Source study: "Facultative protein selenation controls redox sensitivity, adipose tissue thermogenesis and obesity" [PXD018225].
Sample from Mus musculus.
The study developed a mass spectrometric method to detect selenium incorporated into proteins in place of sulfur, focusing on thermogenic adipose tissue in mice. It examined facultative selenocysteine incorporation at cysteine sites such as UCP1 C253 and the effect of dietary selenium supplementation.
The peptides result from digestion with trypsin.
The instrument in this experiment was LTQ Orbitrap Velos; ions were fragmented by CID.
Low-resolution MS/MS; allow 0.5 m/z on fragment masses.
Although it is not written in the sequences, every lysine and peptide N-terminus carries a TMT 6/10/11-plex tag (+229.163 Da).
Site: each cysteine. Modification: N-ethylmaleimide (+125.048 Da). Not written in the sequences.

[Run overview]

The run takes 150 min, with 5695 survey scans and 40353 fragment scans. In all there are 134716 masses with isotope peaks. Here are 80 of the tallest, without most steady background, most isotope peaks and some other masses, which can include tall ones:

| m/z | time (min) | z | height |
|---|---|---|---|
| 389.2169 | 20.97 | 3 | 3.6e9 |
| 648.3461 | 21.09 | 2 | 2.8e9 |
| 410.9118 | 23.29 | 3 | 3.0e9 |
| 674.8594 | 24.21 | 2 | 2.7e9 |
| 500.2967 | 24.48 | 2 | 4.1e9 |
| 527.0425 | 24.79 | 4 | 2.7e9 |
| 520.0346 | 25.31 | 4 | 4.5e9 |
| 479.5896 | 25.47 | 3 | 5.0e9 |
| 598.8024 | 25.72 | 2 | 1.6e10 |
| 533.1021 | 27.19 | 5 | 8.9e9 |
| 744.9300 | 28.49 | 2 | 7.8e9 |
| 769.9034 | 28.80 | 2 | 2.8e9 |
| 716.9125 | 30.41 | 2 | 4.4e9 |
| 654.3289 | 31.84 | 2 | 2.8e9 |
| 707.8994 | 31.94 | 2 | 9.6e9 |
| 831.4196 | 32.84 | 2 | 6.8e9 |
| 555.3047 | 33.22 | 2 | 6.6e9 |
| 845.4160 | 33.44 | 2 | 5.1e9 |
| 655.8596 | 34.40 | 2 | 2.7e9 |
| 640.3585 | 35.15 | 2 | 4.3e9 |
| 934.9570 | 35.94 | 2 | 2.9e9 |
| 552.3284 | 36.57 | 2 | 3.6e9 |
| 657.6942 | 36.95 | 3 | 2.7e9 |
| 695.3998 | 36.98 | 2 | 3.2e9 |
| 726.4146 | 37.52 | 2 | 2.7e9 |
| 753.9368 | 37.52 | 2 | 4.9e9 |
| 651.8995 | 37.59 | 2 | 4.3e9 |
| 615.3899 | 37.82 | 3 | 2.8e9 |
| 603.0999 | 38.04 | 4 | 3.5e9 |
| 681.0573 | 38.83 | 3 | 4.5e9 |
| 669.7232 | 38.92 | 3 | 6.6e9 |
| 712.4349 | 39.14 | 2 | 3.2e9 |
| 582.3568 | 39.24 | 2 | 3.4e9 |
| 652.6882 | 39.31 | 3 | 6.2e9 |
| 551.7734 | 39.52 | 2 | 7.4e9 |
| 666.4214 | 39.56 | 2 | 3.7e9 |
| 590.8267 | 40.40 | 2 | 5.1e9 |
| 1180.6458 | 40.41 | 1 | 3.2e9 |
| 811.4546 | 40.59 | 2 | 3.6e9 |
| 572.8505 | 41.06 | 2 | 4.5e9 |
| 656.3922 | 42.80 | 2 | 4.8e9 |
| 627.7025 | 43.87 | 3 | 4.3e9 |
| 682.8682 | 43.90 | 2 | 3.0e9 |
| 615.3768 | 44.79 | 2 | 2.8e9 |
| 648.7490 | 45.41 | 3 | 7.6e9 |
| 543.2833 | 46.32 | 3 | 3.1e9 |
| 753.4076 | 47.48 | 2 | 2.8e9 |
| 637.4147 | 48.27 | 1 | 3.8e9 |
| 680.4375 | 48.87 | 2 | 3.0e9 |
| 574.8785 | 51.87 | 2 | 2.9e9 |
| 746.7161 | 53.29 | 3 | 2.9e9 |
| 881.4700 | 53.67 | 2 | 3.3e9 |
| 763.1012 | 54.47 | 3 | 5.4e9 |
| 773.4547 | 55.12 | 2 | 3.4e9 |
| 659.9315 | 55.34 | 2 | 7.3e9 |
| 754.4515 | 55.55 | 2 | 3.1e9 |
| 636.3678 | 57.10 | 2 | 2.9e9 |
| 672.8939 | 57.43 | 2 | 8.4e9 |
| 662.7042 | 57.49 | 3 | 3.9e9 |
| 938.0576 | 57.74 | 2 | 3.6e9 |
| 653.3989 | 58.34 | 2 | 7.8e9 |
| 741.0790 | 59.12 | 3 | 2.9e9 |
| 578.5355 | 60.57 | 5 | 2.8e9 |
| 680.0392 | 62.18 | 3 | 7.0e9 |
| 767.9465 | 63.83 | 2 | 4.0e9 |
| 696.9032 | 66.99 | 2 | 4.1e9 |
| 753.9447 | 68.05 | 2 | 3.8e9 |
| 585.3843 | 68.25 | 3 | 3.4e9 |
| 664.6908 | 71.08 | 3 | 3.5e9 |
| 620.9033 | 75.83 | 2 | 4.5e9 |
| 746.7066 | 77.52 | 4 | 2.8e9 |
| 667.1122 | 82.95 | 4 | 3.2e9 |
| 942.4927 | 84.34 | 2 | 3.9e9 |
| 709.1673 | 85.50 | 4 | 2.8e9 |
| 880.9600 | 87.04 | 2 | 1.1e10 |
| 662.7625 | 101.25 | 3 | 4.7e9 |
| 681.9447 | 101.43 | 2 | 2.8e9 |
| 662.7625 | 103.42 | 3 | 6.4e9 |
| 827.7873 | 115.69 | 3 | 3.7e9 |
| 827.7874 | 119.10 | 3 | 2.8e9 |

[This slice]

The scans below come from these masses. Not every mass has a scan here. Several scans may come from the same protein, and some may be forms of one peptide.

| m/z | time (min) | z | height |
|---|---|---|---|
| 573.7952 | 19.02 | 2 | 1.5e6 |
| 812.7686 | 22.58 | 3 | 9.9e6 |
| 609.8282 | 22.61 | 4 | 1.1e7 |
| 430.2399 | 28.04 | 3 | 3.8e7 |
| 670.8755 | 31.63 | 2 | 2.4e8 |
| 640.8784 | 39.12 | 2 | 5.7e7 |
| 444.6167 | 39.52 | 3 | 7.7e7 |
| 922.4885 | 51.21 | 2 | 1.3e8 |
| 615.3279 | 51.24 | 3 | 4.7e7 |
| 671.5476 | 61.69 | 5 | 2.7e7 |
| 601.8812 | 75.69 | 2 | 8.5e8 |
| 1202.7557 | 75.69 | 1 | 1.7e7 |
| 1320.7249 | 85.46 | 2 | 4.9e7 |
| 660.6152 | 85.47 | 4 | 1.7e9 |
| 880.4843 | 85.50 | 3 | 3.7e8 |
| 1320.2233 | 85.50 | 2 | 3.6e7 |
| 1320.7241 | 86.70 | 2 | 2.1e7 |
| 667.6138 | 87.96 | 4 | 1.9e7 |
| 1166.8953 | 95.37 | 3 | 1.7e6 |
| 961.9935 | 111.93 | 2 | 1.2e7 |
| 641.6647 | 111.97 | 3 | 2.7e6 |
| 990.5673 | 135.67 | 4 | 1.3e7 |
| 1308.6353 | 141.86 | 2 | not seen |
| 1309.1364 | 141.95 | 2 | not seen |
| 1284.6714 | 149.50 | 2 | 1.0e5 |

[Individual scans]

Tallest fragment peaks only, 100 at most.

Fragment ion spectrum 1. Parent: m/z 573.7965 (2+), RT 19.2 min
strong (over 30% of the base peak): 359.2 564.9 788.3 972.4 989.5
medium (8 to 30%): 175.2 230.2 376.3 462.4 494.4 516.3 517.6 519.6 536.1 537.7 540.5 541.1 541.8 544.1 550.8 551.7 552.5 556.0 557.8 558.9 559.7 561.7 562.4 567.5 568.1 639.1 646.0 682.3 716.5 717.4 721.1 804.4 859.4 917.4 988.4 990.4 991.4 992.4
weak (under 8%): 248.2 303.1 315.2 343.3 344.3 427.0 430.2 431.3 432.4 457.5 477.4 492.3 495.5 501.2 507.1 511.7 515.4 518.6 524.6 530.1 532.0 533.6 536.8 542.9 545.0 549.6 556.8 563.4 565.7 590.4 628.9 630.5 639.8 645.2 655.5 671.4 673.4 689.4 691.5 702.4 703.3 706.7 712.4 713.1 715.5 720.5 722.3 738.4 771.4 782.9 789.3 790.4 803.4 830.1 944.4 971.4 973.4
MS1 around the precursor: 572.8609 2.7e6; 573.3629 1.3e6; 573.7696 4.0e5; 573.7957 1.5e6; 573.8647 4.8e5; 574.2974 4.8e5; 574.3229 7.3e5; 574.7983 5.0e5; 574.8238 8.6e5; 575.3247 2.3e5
Matches:
#1 SQCDAIR: fairly confident, 95%
Assigned peaks: 175.2 [y1], 359.2 [y3], 702.4 [y5], 673.4 [b3], 788.3 [b4], 859.4 [b5], 972.4 [b6], 564.9 [p-H2O++], 789.3 [b4 isotope], 973.4 [b6 isotope]

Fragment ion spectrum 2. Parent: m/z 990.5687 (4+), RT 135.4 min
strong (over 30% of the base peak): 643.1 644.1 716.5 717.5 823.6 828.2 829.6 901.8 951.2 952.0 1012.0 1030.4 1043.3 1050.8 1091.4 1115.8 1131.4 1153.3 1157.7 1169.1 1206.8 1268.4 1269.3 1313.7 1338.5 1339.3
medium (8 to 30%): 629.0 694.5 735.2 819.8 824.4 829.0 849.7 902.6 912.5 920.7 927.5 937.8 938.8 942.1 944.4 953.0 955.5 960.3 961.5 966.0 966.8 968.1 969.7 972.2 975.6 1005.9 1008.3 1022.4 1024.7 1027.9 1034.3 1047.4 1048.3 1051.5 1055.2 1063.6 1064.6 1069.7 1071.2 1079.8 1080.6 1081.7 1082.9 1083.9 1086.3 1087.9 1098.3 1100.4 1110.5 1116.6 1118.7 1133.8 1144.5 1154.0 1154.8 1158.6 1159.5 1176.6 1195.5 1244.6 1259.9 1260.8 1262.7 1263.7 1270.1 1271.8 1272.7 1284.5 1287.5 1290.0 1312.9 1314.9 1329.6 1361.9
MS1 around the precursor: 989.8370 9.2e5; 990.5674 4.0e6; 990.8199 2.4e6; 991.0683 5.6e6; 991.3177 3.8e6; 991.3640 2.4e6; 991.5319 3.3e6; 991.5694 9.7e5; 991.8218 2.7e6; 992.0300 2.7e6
Matches:
#1 ILITQEKPSADFVALNDCLQLAYLPSKR: confident, 99%
Assigned peaks: 716.5 [y4], 829.6 [y5], 1063.6 [y7], 1176.6 [y8], 823.6 [y11++], 1030.4 [y15++], 1079.8 [y16++], 1153.3 [y17++], 1290.0 [y20++], 1338.5 [y21++], 927.5 [b6], 643.1 [b7++], 735.2 [b9++], 828.2 [b11++], 901.8 [b12++], 951.2 [b13++], 1043.3 [b15++], 1100.4 [b16++], 1157.7 [b17++], 1271.8 [b18++], 1064.6 [y7 isotope]

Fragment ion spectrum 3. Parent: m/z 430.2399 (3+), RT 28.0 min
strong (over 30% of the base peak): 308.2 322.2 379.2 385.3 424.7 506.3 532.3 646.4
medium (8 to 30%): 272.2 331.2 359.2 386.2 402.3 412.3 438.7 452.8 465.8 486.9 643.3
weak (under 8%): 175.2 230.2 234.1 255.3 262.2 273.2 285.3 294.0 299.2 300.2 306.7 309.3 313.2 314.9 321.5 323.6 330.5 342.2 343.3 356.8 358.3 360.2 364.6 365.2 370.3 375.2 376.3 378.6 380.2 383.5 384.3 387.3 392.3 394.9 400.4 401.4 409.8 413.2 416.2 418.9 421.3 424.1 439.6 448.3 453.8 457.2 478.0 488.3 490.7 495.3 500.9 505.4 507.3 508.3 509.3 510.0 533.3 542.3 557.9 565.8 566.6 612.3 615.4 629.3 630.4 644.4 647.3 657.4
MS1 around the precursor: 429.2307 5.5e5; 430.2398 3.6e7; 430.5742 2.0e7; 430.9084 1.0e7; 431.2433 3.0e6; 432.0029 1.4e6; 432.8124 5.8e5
Matches:
#1 EFHNFIPR: confident, 99%
Assigned peaks: 175.2 [y1], 272.2 [y2], 385.3 [y3], 532.3 [y4], 646.4 [y5], 392.3 [y6++], 465.8 [y7++], 359.2 [b1], 506.3 [b2], 643.3 [b3], 322.2 [b3++], 379.2 [b4++], 452.8 [b5++], 509.3 [b6++], 331.2 [a1], 360.2 [b1 isotope], 386.2 [y3 isotope], 507.3 [b2 isotope], 533.3 [y4 isotope], 644.4 [b3 isotope], 647.3 [y5 isotope]

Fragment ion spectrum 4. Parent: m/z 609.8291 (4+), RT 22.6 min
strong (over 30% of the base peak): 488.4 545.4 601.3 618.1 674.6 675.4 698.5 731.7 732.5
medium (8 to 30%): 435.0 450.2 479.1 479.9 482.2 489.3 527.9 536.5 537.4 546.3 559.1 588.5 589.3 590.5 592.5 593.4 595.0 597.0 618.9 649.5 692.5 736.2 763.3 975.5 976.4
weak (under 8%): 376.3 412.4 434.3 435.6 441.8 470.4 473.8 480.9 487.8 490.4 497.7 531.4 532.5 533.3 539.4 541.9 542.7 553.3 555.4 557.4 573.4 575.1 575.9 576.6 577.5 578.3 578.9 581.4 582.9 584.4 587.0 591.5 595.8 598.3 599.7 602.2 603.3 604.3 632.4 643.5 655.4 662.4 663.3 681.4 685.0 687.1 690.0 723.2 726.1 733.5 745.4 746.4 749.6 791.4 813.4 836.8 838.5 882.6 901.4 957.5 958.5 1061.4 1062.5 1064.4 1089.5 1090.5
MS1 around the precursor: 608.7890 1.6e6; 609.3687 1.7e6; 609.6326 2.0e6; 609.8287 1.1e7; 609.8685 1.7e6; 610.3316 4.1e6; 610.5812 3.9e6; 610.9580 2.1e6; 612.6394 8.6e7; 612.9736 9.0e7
Matches:
#1 HRPGALTTNGINPDTSTEIGR: confident, 99%
Assigned peaks: 662.4 [y6], 763.3 [y7], 975.5 [y9], 1089.5 [y10], 545.4 [y10++], 589.3 [b9++], 618.1 [b10++], 674.6 [b11++], 450.2 [b11+++], 731.7 [b12++], 698.5 [b18+++], 488.4 [y9++ or b12+++], 592.5 [b15+++ or a3], 663.3 [y6 isotope], 976.4 [y9 isotope]

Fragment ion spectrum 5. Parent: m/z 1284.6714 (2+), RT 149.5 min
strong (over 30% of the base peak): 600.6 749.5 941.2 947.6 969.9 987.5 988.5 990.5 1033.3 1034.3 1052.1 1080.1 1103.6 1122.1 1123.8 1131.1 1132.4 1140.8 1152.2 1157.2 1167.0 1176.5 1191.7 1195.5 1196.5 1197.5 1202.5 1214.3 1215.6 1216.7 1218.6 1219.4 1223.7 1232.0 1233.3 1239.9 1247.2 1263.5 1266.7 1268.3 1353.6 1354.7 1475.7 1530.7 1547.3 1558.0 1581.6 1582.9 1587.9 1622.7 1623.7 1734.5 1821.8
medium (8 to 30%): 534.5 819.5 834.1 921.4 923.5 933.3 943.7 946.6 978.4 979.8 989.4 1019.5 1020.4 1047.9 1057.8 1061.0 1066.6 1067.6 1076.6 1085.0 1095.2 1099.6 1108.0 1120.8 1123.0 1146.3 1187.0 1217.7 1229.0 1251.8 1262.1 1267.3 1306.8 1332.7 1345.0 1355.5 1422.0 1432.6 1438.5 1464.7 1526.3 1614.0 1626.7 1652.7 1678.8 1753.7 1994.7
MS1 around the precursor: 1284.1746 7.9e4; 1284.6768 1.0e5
Matches: none found

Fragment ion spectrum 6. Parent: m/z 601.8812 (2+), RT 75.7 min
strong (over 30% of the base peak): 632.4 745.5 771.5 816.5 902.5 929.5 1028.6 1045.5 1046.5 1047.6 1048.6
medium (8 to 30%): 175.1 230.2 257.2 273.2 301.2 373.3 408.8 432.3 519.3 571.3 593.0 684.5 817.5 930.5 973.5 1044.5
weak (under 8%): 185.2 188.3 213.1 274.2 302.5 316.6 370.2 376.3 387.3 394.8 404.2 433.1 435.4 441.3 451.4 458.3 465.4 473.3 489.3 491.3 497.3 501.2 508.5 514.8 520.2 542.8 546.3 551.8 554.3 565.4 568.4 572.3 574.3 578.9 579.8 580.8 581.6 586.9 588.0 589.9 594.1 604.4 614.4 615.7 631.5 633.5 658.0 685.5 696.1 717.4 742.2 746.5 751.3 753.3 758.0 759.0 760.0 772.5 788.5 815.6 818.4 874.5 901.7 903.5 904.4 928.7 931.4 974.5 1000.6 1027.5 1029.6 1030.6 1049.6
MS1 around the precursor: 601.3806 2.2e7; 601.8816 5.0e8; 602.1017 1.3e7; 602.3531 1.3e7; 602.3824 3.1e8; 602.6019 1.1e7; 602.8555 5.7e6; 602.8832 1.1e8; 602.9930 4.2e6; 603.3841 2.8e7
Matches:
#1 AMSIIALVR: confident, 99%
Assigned peaks: 175.1 [y1], 274.2 [y2], 387.3 [y3], 458.3 [y4], 571.3 [y5], 684.5 [y6], 771.5 [y7], 902.5 [y8], 301.2 [b1], 432.3 [b2], 519.3 [b3], 632.4 [b4], 745.5 [b5], 816.5 [b6], 929.5 [b7], 1028.6 [b8], 257.2 [y2-NH3], 370.2 [y3-NH3], 441.3 [y4-NH3], 501.2 [b3-H2O], 614.4 [b4-H2O], 273.2 [a1], 404.2 [a2], 491.3 [a3], 593.0 [p-H2O++], 433.1 [b2 isotope], 520.2 [b3 isotope], 572.3 [y5 isotope], 633.5 [b4 isotope], 685.5 [y6 isotope], 746.5 [b5 isotope], 772.5 [y7 isotope], 817.5 [b6 isotope], 903.5 [y8 isotope], 930.5 [b7 isotope], 1029.6 [b8 isotope]

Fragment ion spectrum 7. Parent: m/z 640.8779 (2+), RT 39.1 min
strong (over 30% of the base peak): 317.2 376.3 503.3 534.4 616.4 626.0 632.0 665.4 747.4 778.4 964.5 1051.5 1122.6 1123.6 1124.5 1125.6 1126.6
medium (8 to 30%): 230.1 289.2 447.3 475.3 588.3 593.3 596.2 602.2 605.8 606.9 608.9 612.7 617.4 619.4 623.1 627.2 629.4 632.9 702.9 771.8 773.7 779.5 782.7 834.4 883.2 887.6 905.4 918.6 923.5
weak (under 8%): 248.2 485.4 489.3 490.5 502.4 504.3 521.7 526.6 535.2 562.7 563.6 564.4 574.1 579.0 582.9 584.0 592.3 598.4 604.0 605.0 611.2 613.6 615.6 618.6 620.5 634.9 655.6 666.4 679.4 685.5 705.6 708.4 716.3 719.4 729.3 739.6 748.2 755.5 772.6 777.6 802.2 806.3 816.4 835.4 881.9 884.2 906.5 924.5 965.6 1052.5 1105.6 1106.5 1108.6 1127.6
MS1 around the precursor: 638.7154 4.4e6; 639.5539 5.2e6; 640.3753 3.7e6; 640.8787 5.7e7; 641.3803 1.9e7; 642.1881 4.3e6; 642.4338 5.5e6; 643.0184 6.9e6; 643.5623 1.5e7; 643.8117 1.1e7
Matches:
#1 SWLMSAK: confident, 99%
Assigned peaks: 376.3 [y1], 447.3 [y2], 534.4 [y3], 665.4 [y4], 778.4 [y5], 964.5 [y6], 317.2 [b1], 503.3 [b2], 616.4 [b3], 747.4 [b4], 834.4 [b5], 905.4 [b6], 598.4 [b3-H2O], 729.3 [b4-H2O], 816.4 [b5-H2O], 289.2 [a1], 475.3 [a2], 588.3 [a3], 719.4 [a4], 632.0 [p-H2O++], 504.3 [b2 isotope], 535.2 [y3 isotope], 617.4 [b3 isotope], 666.4 [y4 isotope], 748.2 [b4 isotope], 779.5 [y5 isotope], 835.4 [b5 isotope], 906.5 [b6 isotope], 965.6 [y6 isotope]

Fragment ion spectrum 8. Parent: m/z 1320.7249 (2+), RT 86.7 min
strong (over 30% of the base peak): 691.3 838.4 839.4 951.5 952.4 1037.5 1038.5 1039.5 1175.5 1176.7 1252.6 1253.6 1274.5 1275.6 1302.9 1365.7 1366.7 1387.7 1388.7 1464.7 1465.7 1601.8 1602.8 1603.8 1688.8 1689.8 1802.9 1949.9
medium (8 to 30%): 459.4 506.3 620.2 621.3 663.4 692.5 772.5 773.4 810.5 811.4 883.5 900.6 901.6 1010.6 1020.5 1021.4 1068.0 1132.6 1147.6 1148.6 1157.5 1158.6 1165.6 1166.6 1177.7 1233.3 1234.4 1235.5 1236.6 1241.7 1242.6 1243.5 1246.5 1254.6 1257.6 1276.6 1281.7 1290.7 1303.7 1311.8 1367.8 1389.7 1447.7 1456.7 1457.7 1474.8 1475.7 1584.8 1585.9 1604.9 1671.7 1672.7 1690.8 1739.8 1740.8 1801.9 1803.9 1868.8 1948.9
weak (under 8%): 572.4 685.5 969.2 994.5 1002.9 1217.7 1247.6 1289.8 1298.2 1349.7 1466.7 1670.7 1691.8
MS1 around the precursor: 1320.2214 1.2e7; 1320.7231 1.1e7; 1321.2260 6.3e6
Matches:
#1 FENAFLSHVISQHQSLLGNIR isolated at M+1: confident, 99%
Assigned peaks: 572.4 [y5], 685.5 [y6], 772.5 [y7], 900.6 [y8], 1037.5 [y9], 1165.6 [y10], 1252.6 [y11], 1365.7 [y12], 1464.7 [y13], 1601.8 [y14], 1688.8 [y15], 1801.9 [y16], 1948.9 [y17], 506.3 [b2], 620.2 [b3], 691.3 [b4], 838.4 [b5], 951.5 [b6], 1038.5 [b7], 1175.5 [b8], 1274.5 [b9], 1387.7 [b10], 1474.8 [b11], 1602.8 [b12], 1739.8 [b13], 1176.7 [b19++], 1233.3 [b20++], 1447.7 [y13-NH3], 1670.7 [y15-H2O], 1021.4 [b7-NH3], 1157.5 [b8-H2O], 1257.6 [b9-NH3], 1456.7 [b11-H2O], 1457.7 [b11-NH3], 1010.6 [y18++ or a7], 1020.5 [y9-NH3 or b7-H2O], 1147.6 [a8 or y10-H2O], 1584.8 [y14-NH3 or b12-H2O], 621.3 [b3 isotope], 692.5 [b4 isotope], 839.4 [b5 isotope], 952.4 [b6 isotope], 1039.5 [b7 isotope], 1158.6 [b8-H2O isotope], 1275.6 [b9 isotope], 1475.7 [b11 isotope], 1603.8 [b12 isotope]

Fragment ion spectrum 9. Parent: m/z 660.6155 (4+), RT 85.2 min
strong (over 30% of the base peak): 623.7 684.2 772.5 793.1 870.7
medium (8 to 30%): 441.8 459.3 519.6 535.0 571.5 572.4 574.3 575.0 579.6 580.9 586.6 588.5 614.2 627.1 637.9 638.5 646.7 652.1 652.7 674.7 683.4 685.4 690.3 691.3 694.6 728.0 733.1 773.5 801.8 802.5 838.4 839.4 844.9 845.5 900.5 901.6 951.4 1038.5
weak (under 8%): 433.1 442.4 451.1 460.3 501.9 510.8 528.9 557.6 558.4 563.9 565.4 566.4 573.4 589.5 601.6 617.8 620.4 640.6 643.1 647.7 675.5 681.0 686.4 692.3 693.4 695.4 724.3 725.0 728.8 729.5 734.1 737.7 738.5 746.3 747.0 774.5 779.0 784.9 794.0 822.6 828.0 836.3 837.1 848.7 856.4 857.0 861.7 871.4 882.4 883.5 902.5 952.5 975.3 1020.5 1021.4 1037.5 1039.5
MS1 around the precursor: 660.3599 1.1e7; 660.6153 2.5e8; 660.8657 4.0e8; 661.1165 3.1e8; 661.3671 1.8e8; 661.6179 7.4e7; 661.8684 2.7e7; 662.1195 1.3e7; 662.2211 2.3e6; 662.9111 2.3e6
Matches:
#1 FENAFLSHVISQHQSLLGNIR: confident, 99%
Assigned peaks: 459.3 [y4], 572.4 [y5], 772.5 [y7], 900.5 [y8], 1037.5 [y9], 627.1 [y11++], 683.4 [y12++], 733.1 [y13++], 901.6 [y16++], 620.4 [b3], 691.3 [b4], 838.4 [b5], 951.4 [b6], 1038.5 [b7], 588.5 [b8++], 637.9 [b9++], 694.6 [b10++], 870.7 [b13++], 623.7 [b14+++], 793.1 [b12-H2O++ or y14-NH3++], 801.8 [y14++ or b12++], 460.3 [y4 isotope], 573.4 [y5 isotope], 692.3 [b4 isotope], 773.5 [y7 isotope], 839.4 [b5 isotope], 952.5 [b6 isotope], 1039.5 [b7 isotope]

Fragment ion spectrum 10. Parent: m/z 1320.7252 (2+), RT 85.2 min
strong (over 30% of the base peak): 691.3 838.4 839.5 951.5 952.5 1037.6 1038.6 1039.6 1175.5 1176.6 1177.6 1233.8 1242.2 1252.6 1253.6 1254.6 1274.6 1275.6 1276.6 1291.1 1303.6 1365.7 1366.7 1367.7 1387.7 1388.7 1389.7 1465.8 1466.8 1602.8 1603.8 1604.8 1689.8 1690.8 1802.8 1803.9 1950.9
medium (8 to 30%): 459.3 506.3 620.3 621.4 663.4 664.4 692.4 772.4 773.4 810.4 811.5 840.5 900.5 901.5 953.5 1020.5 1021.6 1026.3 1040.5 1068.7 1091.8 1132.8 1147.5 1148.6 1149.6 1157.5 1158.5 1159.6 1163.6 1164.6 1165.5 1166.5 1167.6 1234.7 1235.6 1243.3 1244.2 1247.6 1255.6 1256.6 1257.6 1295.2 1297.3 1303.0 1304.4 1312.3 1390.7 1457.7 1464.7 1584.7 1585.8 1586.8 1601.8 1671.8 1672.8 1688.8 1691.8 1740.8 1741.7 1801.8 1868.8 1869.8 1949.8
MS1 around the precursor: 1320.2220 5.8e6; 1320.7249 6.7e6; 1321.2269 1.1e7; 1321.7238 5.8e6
Matches:
#1 FENAFLSHVISQHQSLLGNIR isolated at M+1: fairly confident, 85%
#2 FEN(deam)AFLSHVISQHQSLLGNIR: doubtful, 5%
A deamidated peptide is hard to tell from a heavier isotope of the unmodified one.
Assigned peaks, taking the likeliest candidate: 459.3 [y4], 772.4 [y7], 900.5 [y8], 1037.6 [y9], 1252.6 [y11], 1365.7 [y12], 1464.7 [y13], 1601.8 [y14], 1688.8 [y15], 1801.8 [y16], 901.5 [y16++], 506.3 [b2], 620.3 [b3], 691.3 [b4], 838.4 [b5], 951.5 [b6], 1038.6 [b7], 1175.5 [b8], 1274.6 [b9], 1387.7 [b10], 1602.8 [b12], 1176.6 [b19++], 1148.6 [y10-NH3], 1157.5 [b8-H2O], 1158.5 [b8-NH3], 1256.6 [b9-H2O], 1257.6 [b9-NH3], 1457.7 [b11-NH3], 1585.8 [b12-NH3], 663.4 [a4], 810.4 [a5], 1020.5 [b7-H2O or y9-NH3], 1147.5 [a8 or y10-H2O], 1584.7 [b12-H2O or y14-NH3], 692.4 [b4 isotope], 1039.6 [b7 isotope], 1149.6 [y10-NH3 isotope], 1159.6 [b8-NH3 isotope], 1586.8 [b12-NH3 isotope], 1603.8 [b12 isotope]

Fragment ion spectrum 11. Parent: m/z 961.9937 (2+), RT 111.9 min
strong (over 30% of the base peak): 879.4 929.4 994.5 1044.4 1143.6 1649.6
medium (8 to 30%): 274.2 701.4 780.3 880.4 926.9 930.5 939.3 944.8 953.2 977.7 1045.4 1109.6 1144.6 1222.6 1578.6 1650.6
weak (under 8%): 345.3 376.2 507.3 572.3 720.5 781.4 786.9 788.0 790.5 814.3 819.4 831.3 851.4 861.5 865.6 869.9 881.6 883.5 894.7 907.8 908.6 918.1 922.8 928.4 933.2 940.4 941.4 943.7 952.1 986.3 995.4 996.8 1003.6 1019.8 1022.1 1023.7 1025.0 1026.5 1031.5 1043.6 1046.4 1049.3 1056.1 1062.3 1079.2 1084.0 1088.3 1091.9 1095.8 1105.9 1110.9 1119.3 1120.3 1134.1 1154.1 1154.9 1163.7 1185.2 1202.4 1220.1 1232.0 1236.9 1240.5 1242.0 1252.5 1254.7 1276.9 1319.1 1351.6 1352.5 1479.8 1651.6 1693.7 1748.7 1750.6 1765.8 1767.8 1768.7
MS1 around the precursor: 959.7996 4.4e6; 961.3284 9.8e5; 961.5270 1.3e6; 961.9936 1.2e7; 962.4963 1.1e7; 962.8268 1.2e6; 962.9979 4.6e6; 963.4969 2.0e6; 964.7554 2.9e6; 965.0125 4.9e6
Matches:
#1 DLNELDDVPFFDVR: confident, 99%
Assigned peaks: 274.2 [y2], 780.3 [y6], 879.4 [y7], 994.5 [y8], 1109.6 [y9], 1222.6 [y10], 1351.6 [y11], 1578.6 [y13], 572.3 [b3], 701.4 [b4], 929.4 [b6], 1044.4 [b7], 1143.6 [b8], 1240.5 [b9], 1649.6 [b12], 861.5 [y7-H2O], 1026.5 [b7-H2O], 953.2 [p-H2O++], 781.4 [y6 isotope], 880.4 [y7 isotope], 930.5 [b6 isotope], 995.4 [y8 isotope], 1045.4 [b7 isotope], 1144.6 [b8 isotope], 1352.5 [y11 isotope], 1650.6 [b12 isotope]

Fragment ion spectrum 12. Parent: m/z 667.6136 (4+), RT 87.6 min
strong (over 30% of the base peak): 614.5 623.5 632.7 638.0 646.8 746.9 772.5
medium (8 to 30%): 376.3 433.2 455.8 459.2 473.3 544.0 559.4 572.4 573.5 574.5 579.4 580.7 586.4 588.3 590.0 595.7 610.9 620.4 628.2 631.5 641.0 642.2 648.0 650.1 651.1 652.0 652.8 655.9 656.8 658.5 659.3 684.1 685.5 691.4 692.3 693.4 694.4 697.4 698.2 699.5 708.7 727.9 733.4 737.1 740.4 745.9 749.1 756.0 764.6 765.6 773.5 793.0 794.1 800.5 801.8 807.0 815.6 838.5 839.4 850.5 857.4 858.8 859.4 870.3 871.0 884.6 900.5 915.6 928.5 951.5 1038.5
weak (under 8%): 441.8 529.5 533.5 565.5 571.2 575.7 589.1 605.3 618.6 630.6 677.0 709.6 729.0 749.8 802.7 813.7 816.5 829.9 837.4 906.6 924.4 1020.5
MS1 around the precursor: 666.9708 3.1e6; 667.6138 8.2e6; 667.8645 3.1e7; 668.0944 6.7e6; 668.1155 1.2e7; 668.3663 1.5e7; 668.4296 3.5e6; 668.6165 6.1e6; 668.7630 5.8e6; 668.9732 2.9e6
Matches: no peptide assigned

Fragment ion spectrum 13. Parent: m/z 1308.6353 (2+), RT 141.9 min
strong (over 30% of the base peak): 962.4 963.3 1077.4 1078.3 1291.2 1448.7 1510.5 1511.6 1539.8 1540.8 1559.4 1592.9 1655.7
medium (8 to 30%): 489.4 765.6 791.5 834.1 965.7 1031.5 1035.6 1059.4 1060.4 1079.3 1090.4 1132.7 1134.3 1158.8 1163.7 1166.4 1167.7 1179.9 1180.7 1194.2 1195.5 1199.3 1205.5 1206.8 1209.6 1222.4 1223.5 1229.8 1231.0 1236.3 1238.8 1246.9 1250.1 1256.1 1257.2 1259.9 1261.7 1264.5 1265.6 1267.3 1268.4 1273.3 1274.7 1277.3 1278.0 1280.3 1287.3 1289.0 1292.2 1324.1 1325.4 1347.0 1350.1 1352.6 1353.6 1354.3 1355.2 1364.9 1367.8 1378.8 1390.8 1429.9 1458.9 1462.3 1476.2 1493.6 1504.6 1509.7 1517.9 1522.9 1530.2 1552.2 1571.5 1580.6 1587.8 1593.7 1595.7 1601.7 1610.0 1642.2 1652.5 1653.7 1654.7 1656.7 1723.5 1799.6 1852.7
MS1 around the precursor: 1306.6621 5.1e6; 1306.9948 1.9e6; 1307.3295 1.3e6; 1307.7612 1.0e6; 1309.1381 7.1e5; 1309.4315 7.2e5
Matches:
#1 QNCFDDFQCAAEYLIK: fairly confident, 90%
Assigned peaks: 489.4 [y2], 765.6 [y4], 965.7 [y6], 1264.5 [y8], 1539.8 [y10], 962.4 [b5], 1077.4 [b6], 1352.6 [b8], 1580.6 [b9], 1059.4 [b6-H2O], 1060.4 [b6-NH3], 963.3 [b5 isotope], 1078.3 [b6 isotope], 1265.6 [y8 isotope], 1353.6 [b8 isotope]

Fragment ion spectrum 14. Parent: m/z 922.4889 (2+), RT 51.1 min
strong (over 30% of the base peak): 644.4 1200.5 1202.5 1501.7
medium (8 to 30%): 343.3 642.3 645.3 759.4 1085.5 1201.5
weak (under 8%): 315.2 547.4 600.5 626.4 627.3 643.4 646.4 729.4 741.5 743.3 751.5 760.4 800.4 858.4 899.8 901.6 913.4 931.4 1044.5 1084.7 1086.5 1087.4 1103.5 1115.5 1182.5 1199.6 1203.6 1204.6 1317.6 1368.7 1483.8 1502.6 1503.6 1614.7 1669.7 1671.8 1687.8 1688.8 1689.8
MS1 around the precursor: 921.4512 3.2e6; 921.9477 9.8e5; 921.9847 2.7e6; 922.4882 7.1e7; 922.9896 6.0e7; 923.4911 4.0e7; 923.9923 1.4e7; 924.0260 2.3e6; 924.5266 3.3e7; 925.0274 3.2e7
Matches:
#1 LPSDSALGDDPASLTR: confident, 99%
Assigned peaks: 547.4 [y5], 644.4 [y6], 759.4 [y7], 931.4 [y9], 1044.5 [y10], 1202.5 [y12], 1501.7 [y15], 751.5 [y15++], 343.3 [b1], 642.3 [b4], 800.4 [b6], 1085.5 [b9], 1200.5 [b10], 1368.7 [b12], 626.4 [y6-H2O], 315.2 [a1], 643.4 [b4 isotope], 645.3 [y6 isotope], 760.4 [y7 isotope], 1086.5 [b9 isotope], 1201.5 [b10 isotope], 1203.6 [y12 isotope], 1502.6 [y15 isotope]

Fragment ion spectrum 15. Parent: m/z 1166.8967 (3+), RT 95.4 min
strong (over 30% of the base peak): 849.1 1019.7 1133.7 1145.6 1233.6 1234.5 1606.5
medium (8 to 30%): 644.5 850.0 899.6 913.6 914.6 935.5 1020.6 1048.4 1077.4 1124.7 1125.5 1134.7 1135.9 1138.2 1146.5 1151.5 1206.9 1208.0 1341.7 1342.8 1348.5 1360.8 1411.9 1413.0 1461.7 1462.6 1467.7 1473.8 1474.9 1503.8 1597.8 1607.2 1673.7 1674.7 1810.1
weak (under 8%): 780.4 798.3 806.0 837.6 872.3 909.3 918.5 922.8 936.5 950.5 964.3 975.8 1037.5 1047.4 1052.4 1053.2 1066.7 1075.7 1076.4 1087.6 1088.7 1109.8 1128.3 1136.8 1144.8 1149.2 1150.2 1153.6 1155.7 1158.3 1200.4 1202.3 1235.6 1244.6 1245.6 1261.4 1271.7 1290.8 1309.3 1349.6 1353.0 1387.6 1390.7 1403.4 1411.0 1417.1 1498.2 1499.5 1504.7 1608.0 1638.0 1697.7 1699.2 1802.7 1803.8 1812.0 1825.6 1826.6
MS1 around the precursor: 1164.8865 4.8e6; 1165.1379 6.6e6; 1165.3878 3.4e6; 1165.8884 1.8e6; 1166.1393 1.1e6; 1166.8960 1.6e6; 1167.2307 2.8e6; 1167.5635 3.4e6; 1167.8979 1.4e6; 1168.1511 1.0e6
Matches:
#1 RSYNSICTTSNDEPDLDPVQELTYDLR: confident, 99%
Assigned peaks: 780.4 [y6], 1037.5 [y8], 1233.6 [y10], 1348.5 [y11], 1461.7 [y12], 1673.7 [y14], 950.5 [b6], 1467.7 [b10], 849.1 [b12++], 913.6 [b13++], 1019.7 [b15++], 1133.7 [b17++], 1606.5 [b25++], 1124.7 [b17-H2O++], 1234.5 [y10 isotope], 1349.6 [y11 isotope], 1462.6 [y12 isotope], 1674.7 [y14 isotope]

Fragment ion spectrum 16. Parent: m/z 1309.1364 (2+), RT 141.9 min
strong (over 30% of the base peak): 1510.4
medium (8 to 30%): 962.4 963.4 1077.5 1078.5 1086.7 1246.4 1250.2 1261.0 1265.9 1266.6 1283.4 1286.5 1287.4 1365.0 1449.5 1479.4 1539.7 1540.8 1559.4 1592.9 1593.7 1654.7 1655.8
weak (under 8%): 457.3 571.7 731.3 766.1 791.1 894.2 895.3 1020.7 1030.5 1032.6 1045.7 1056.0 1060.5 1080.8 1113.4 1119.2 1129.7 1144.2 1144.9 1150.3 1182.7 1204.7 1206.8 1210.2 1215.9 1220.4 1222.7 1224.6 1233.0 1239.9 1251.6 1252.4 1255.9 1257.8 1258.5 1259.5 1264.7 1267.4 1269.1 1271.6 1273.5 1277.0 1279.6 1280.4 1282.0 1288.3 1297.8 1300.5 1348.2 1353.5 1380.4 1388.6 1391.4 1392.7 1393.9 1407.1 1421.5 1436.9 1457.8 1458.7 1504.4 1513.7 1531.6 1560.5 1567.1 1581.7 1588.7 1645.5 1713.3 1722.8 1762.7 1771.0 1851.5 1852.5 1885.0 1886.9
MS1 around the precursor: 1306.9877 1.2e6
Matches:
#1 QNCFDDFQCAAEYLIK isolated at M+1: leaning, 70%
#2 anything else: doubtful, 30%
Assigned peaks: 1264.7 [y8], 1392.7 [y9], 1539.7 [y10], 1654.7 [y11], 962.4 [b5], 1077.5 [b6], 1224.6 [b7], 1722.8 [b11], 1060.5 [b6-NH3], 963.4 [b5 isotope], 1078.5 [b6 isotope], 1393.9 [y9 isotope]

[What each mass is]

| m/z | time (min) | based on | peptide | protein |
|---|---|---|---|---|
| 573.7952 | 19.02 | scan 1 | SQCDAIR | Wdr11 |
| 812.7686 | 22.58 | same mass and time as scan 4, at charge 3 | HRPGALTTNGINPDTSTEIGR | Trappc9 (or a close relative) |
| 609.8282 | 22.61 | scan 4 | HRPGALTTNGINPDTSTEIGR | Trappc9 (or a close relative) |
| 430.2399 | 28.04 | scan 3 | EFHNFIPR | Tmem135 |
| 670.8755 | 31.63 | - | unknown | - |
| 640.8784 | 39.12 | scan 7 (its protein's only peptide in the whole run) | SWLMSAK | Man1c1 (rests on one peptide) |
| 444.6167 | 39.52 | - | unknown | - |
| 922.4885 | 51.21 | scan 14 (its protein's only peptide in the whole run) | LPSDSALGDDPASLTR | Mgat1 (rests on one peptide) |
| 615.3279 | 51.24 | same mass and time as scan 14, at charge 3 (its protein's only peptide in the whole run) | LPSDSALGDDPASLTR | Mgat1 (rests on one peptide) |
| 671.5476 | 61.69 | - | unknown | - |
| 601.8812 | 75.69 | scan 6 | AMSIIALVR | Tmem135 |
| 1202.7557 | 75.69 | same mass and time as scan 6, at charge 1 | AMSIIALVR | Tmem135 |
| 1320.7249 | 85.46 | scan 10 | FENAFLSHVISQHQSLLGNIR isolated at M+1 | Atp5f1a |
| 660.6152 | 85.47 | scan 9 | FENAFLSHVISQHQSLLGNIR | Atp5f1a |
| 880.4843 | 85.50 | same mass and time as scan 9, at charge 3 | FENAFLSHVISQHQSLLGNIR | Atp5f1a |
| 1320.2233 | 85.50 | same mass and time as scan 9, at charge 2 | FENAFLSHVISQHQSLLGNIR | Atp5f1a |
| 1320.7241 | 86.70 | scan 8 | FENAFLSHVISQHQSLLGNIR isolated at M+1 | Atp5f1a |
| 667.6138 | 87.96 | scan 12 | unknown | - |
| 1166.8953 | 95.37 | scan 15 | RSYNSICTTSNDEPDLDPVQELTYDLR | Wdr11 |
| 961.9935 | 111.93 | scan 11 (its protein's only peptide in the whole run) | DLNELDDVPFFDVR | Fbxw8 (rests on one peptide) |
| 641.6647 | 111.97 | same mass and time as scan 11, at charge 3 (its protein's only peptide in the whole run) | DLNELDDVPFFDVR | Fbxw8 (rests on one peptide) |
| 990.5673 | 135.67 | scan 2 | ILITQEKPSADFVALNDCLQLAYLPSKR | Wdr11 |
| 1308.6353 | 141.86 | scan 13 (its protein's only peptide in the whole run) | QNCFDDFQCAAEYLIK | Prep (rests on one peptide) |
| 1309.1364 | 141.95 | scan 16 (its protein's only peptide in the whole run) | QNCFDDFQCAAEYLIK isolated at M+1 (uncertain) | Prep, if the peptide is right (rests on one peptide) |
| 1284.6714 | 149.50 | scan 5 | unknown | - |

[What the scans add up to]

- Scans 1, 2 and 15: 3 peptides of WD repeat-containing protein 11 (Wdr11, Q8K1X1). These scans cover residues 230-257 and 318-351 of its 1223 residues.
- Scans 3 and 6: 2 peptides of Transmembrane protein 135 (Tmem135, Q9CYV5). These scans cover residues 219-227 and 434-441 of its 458 residues.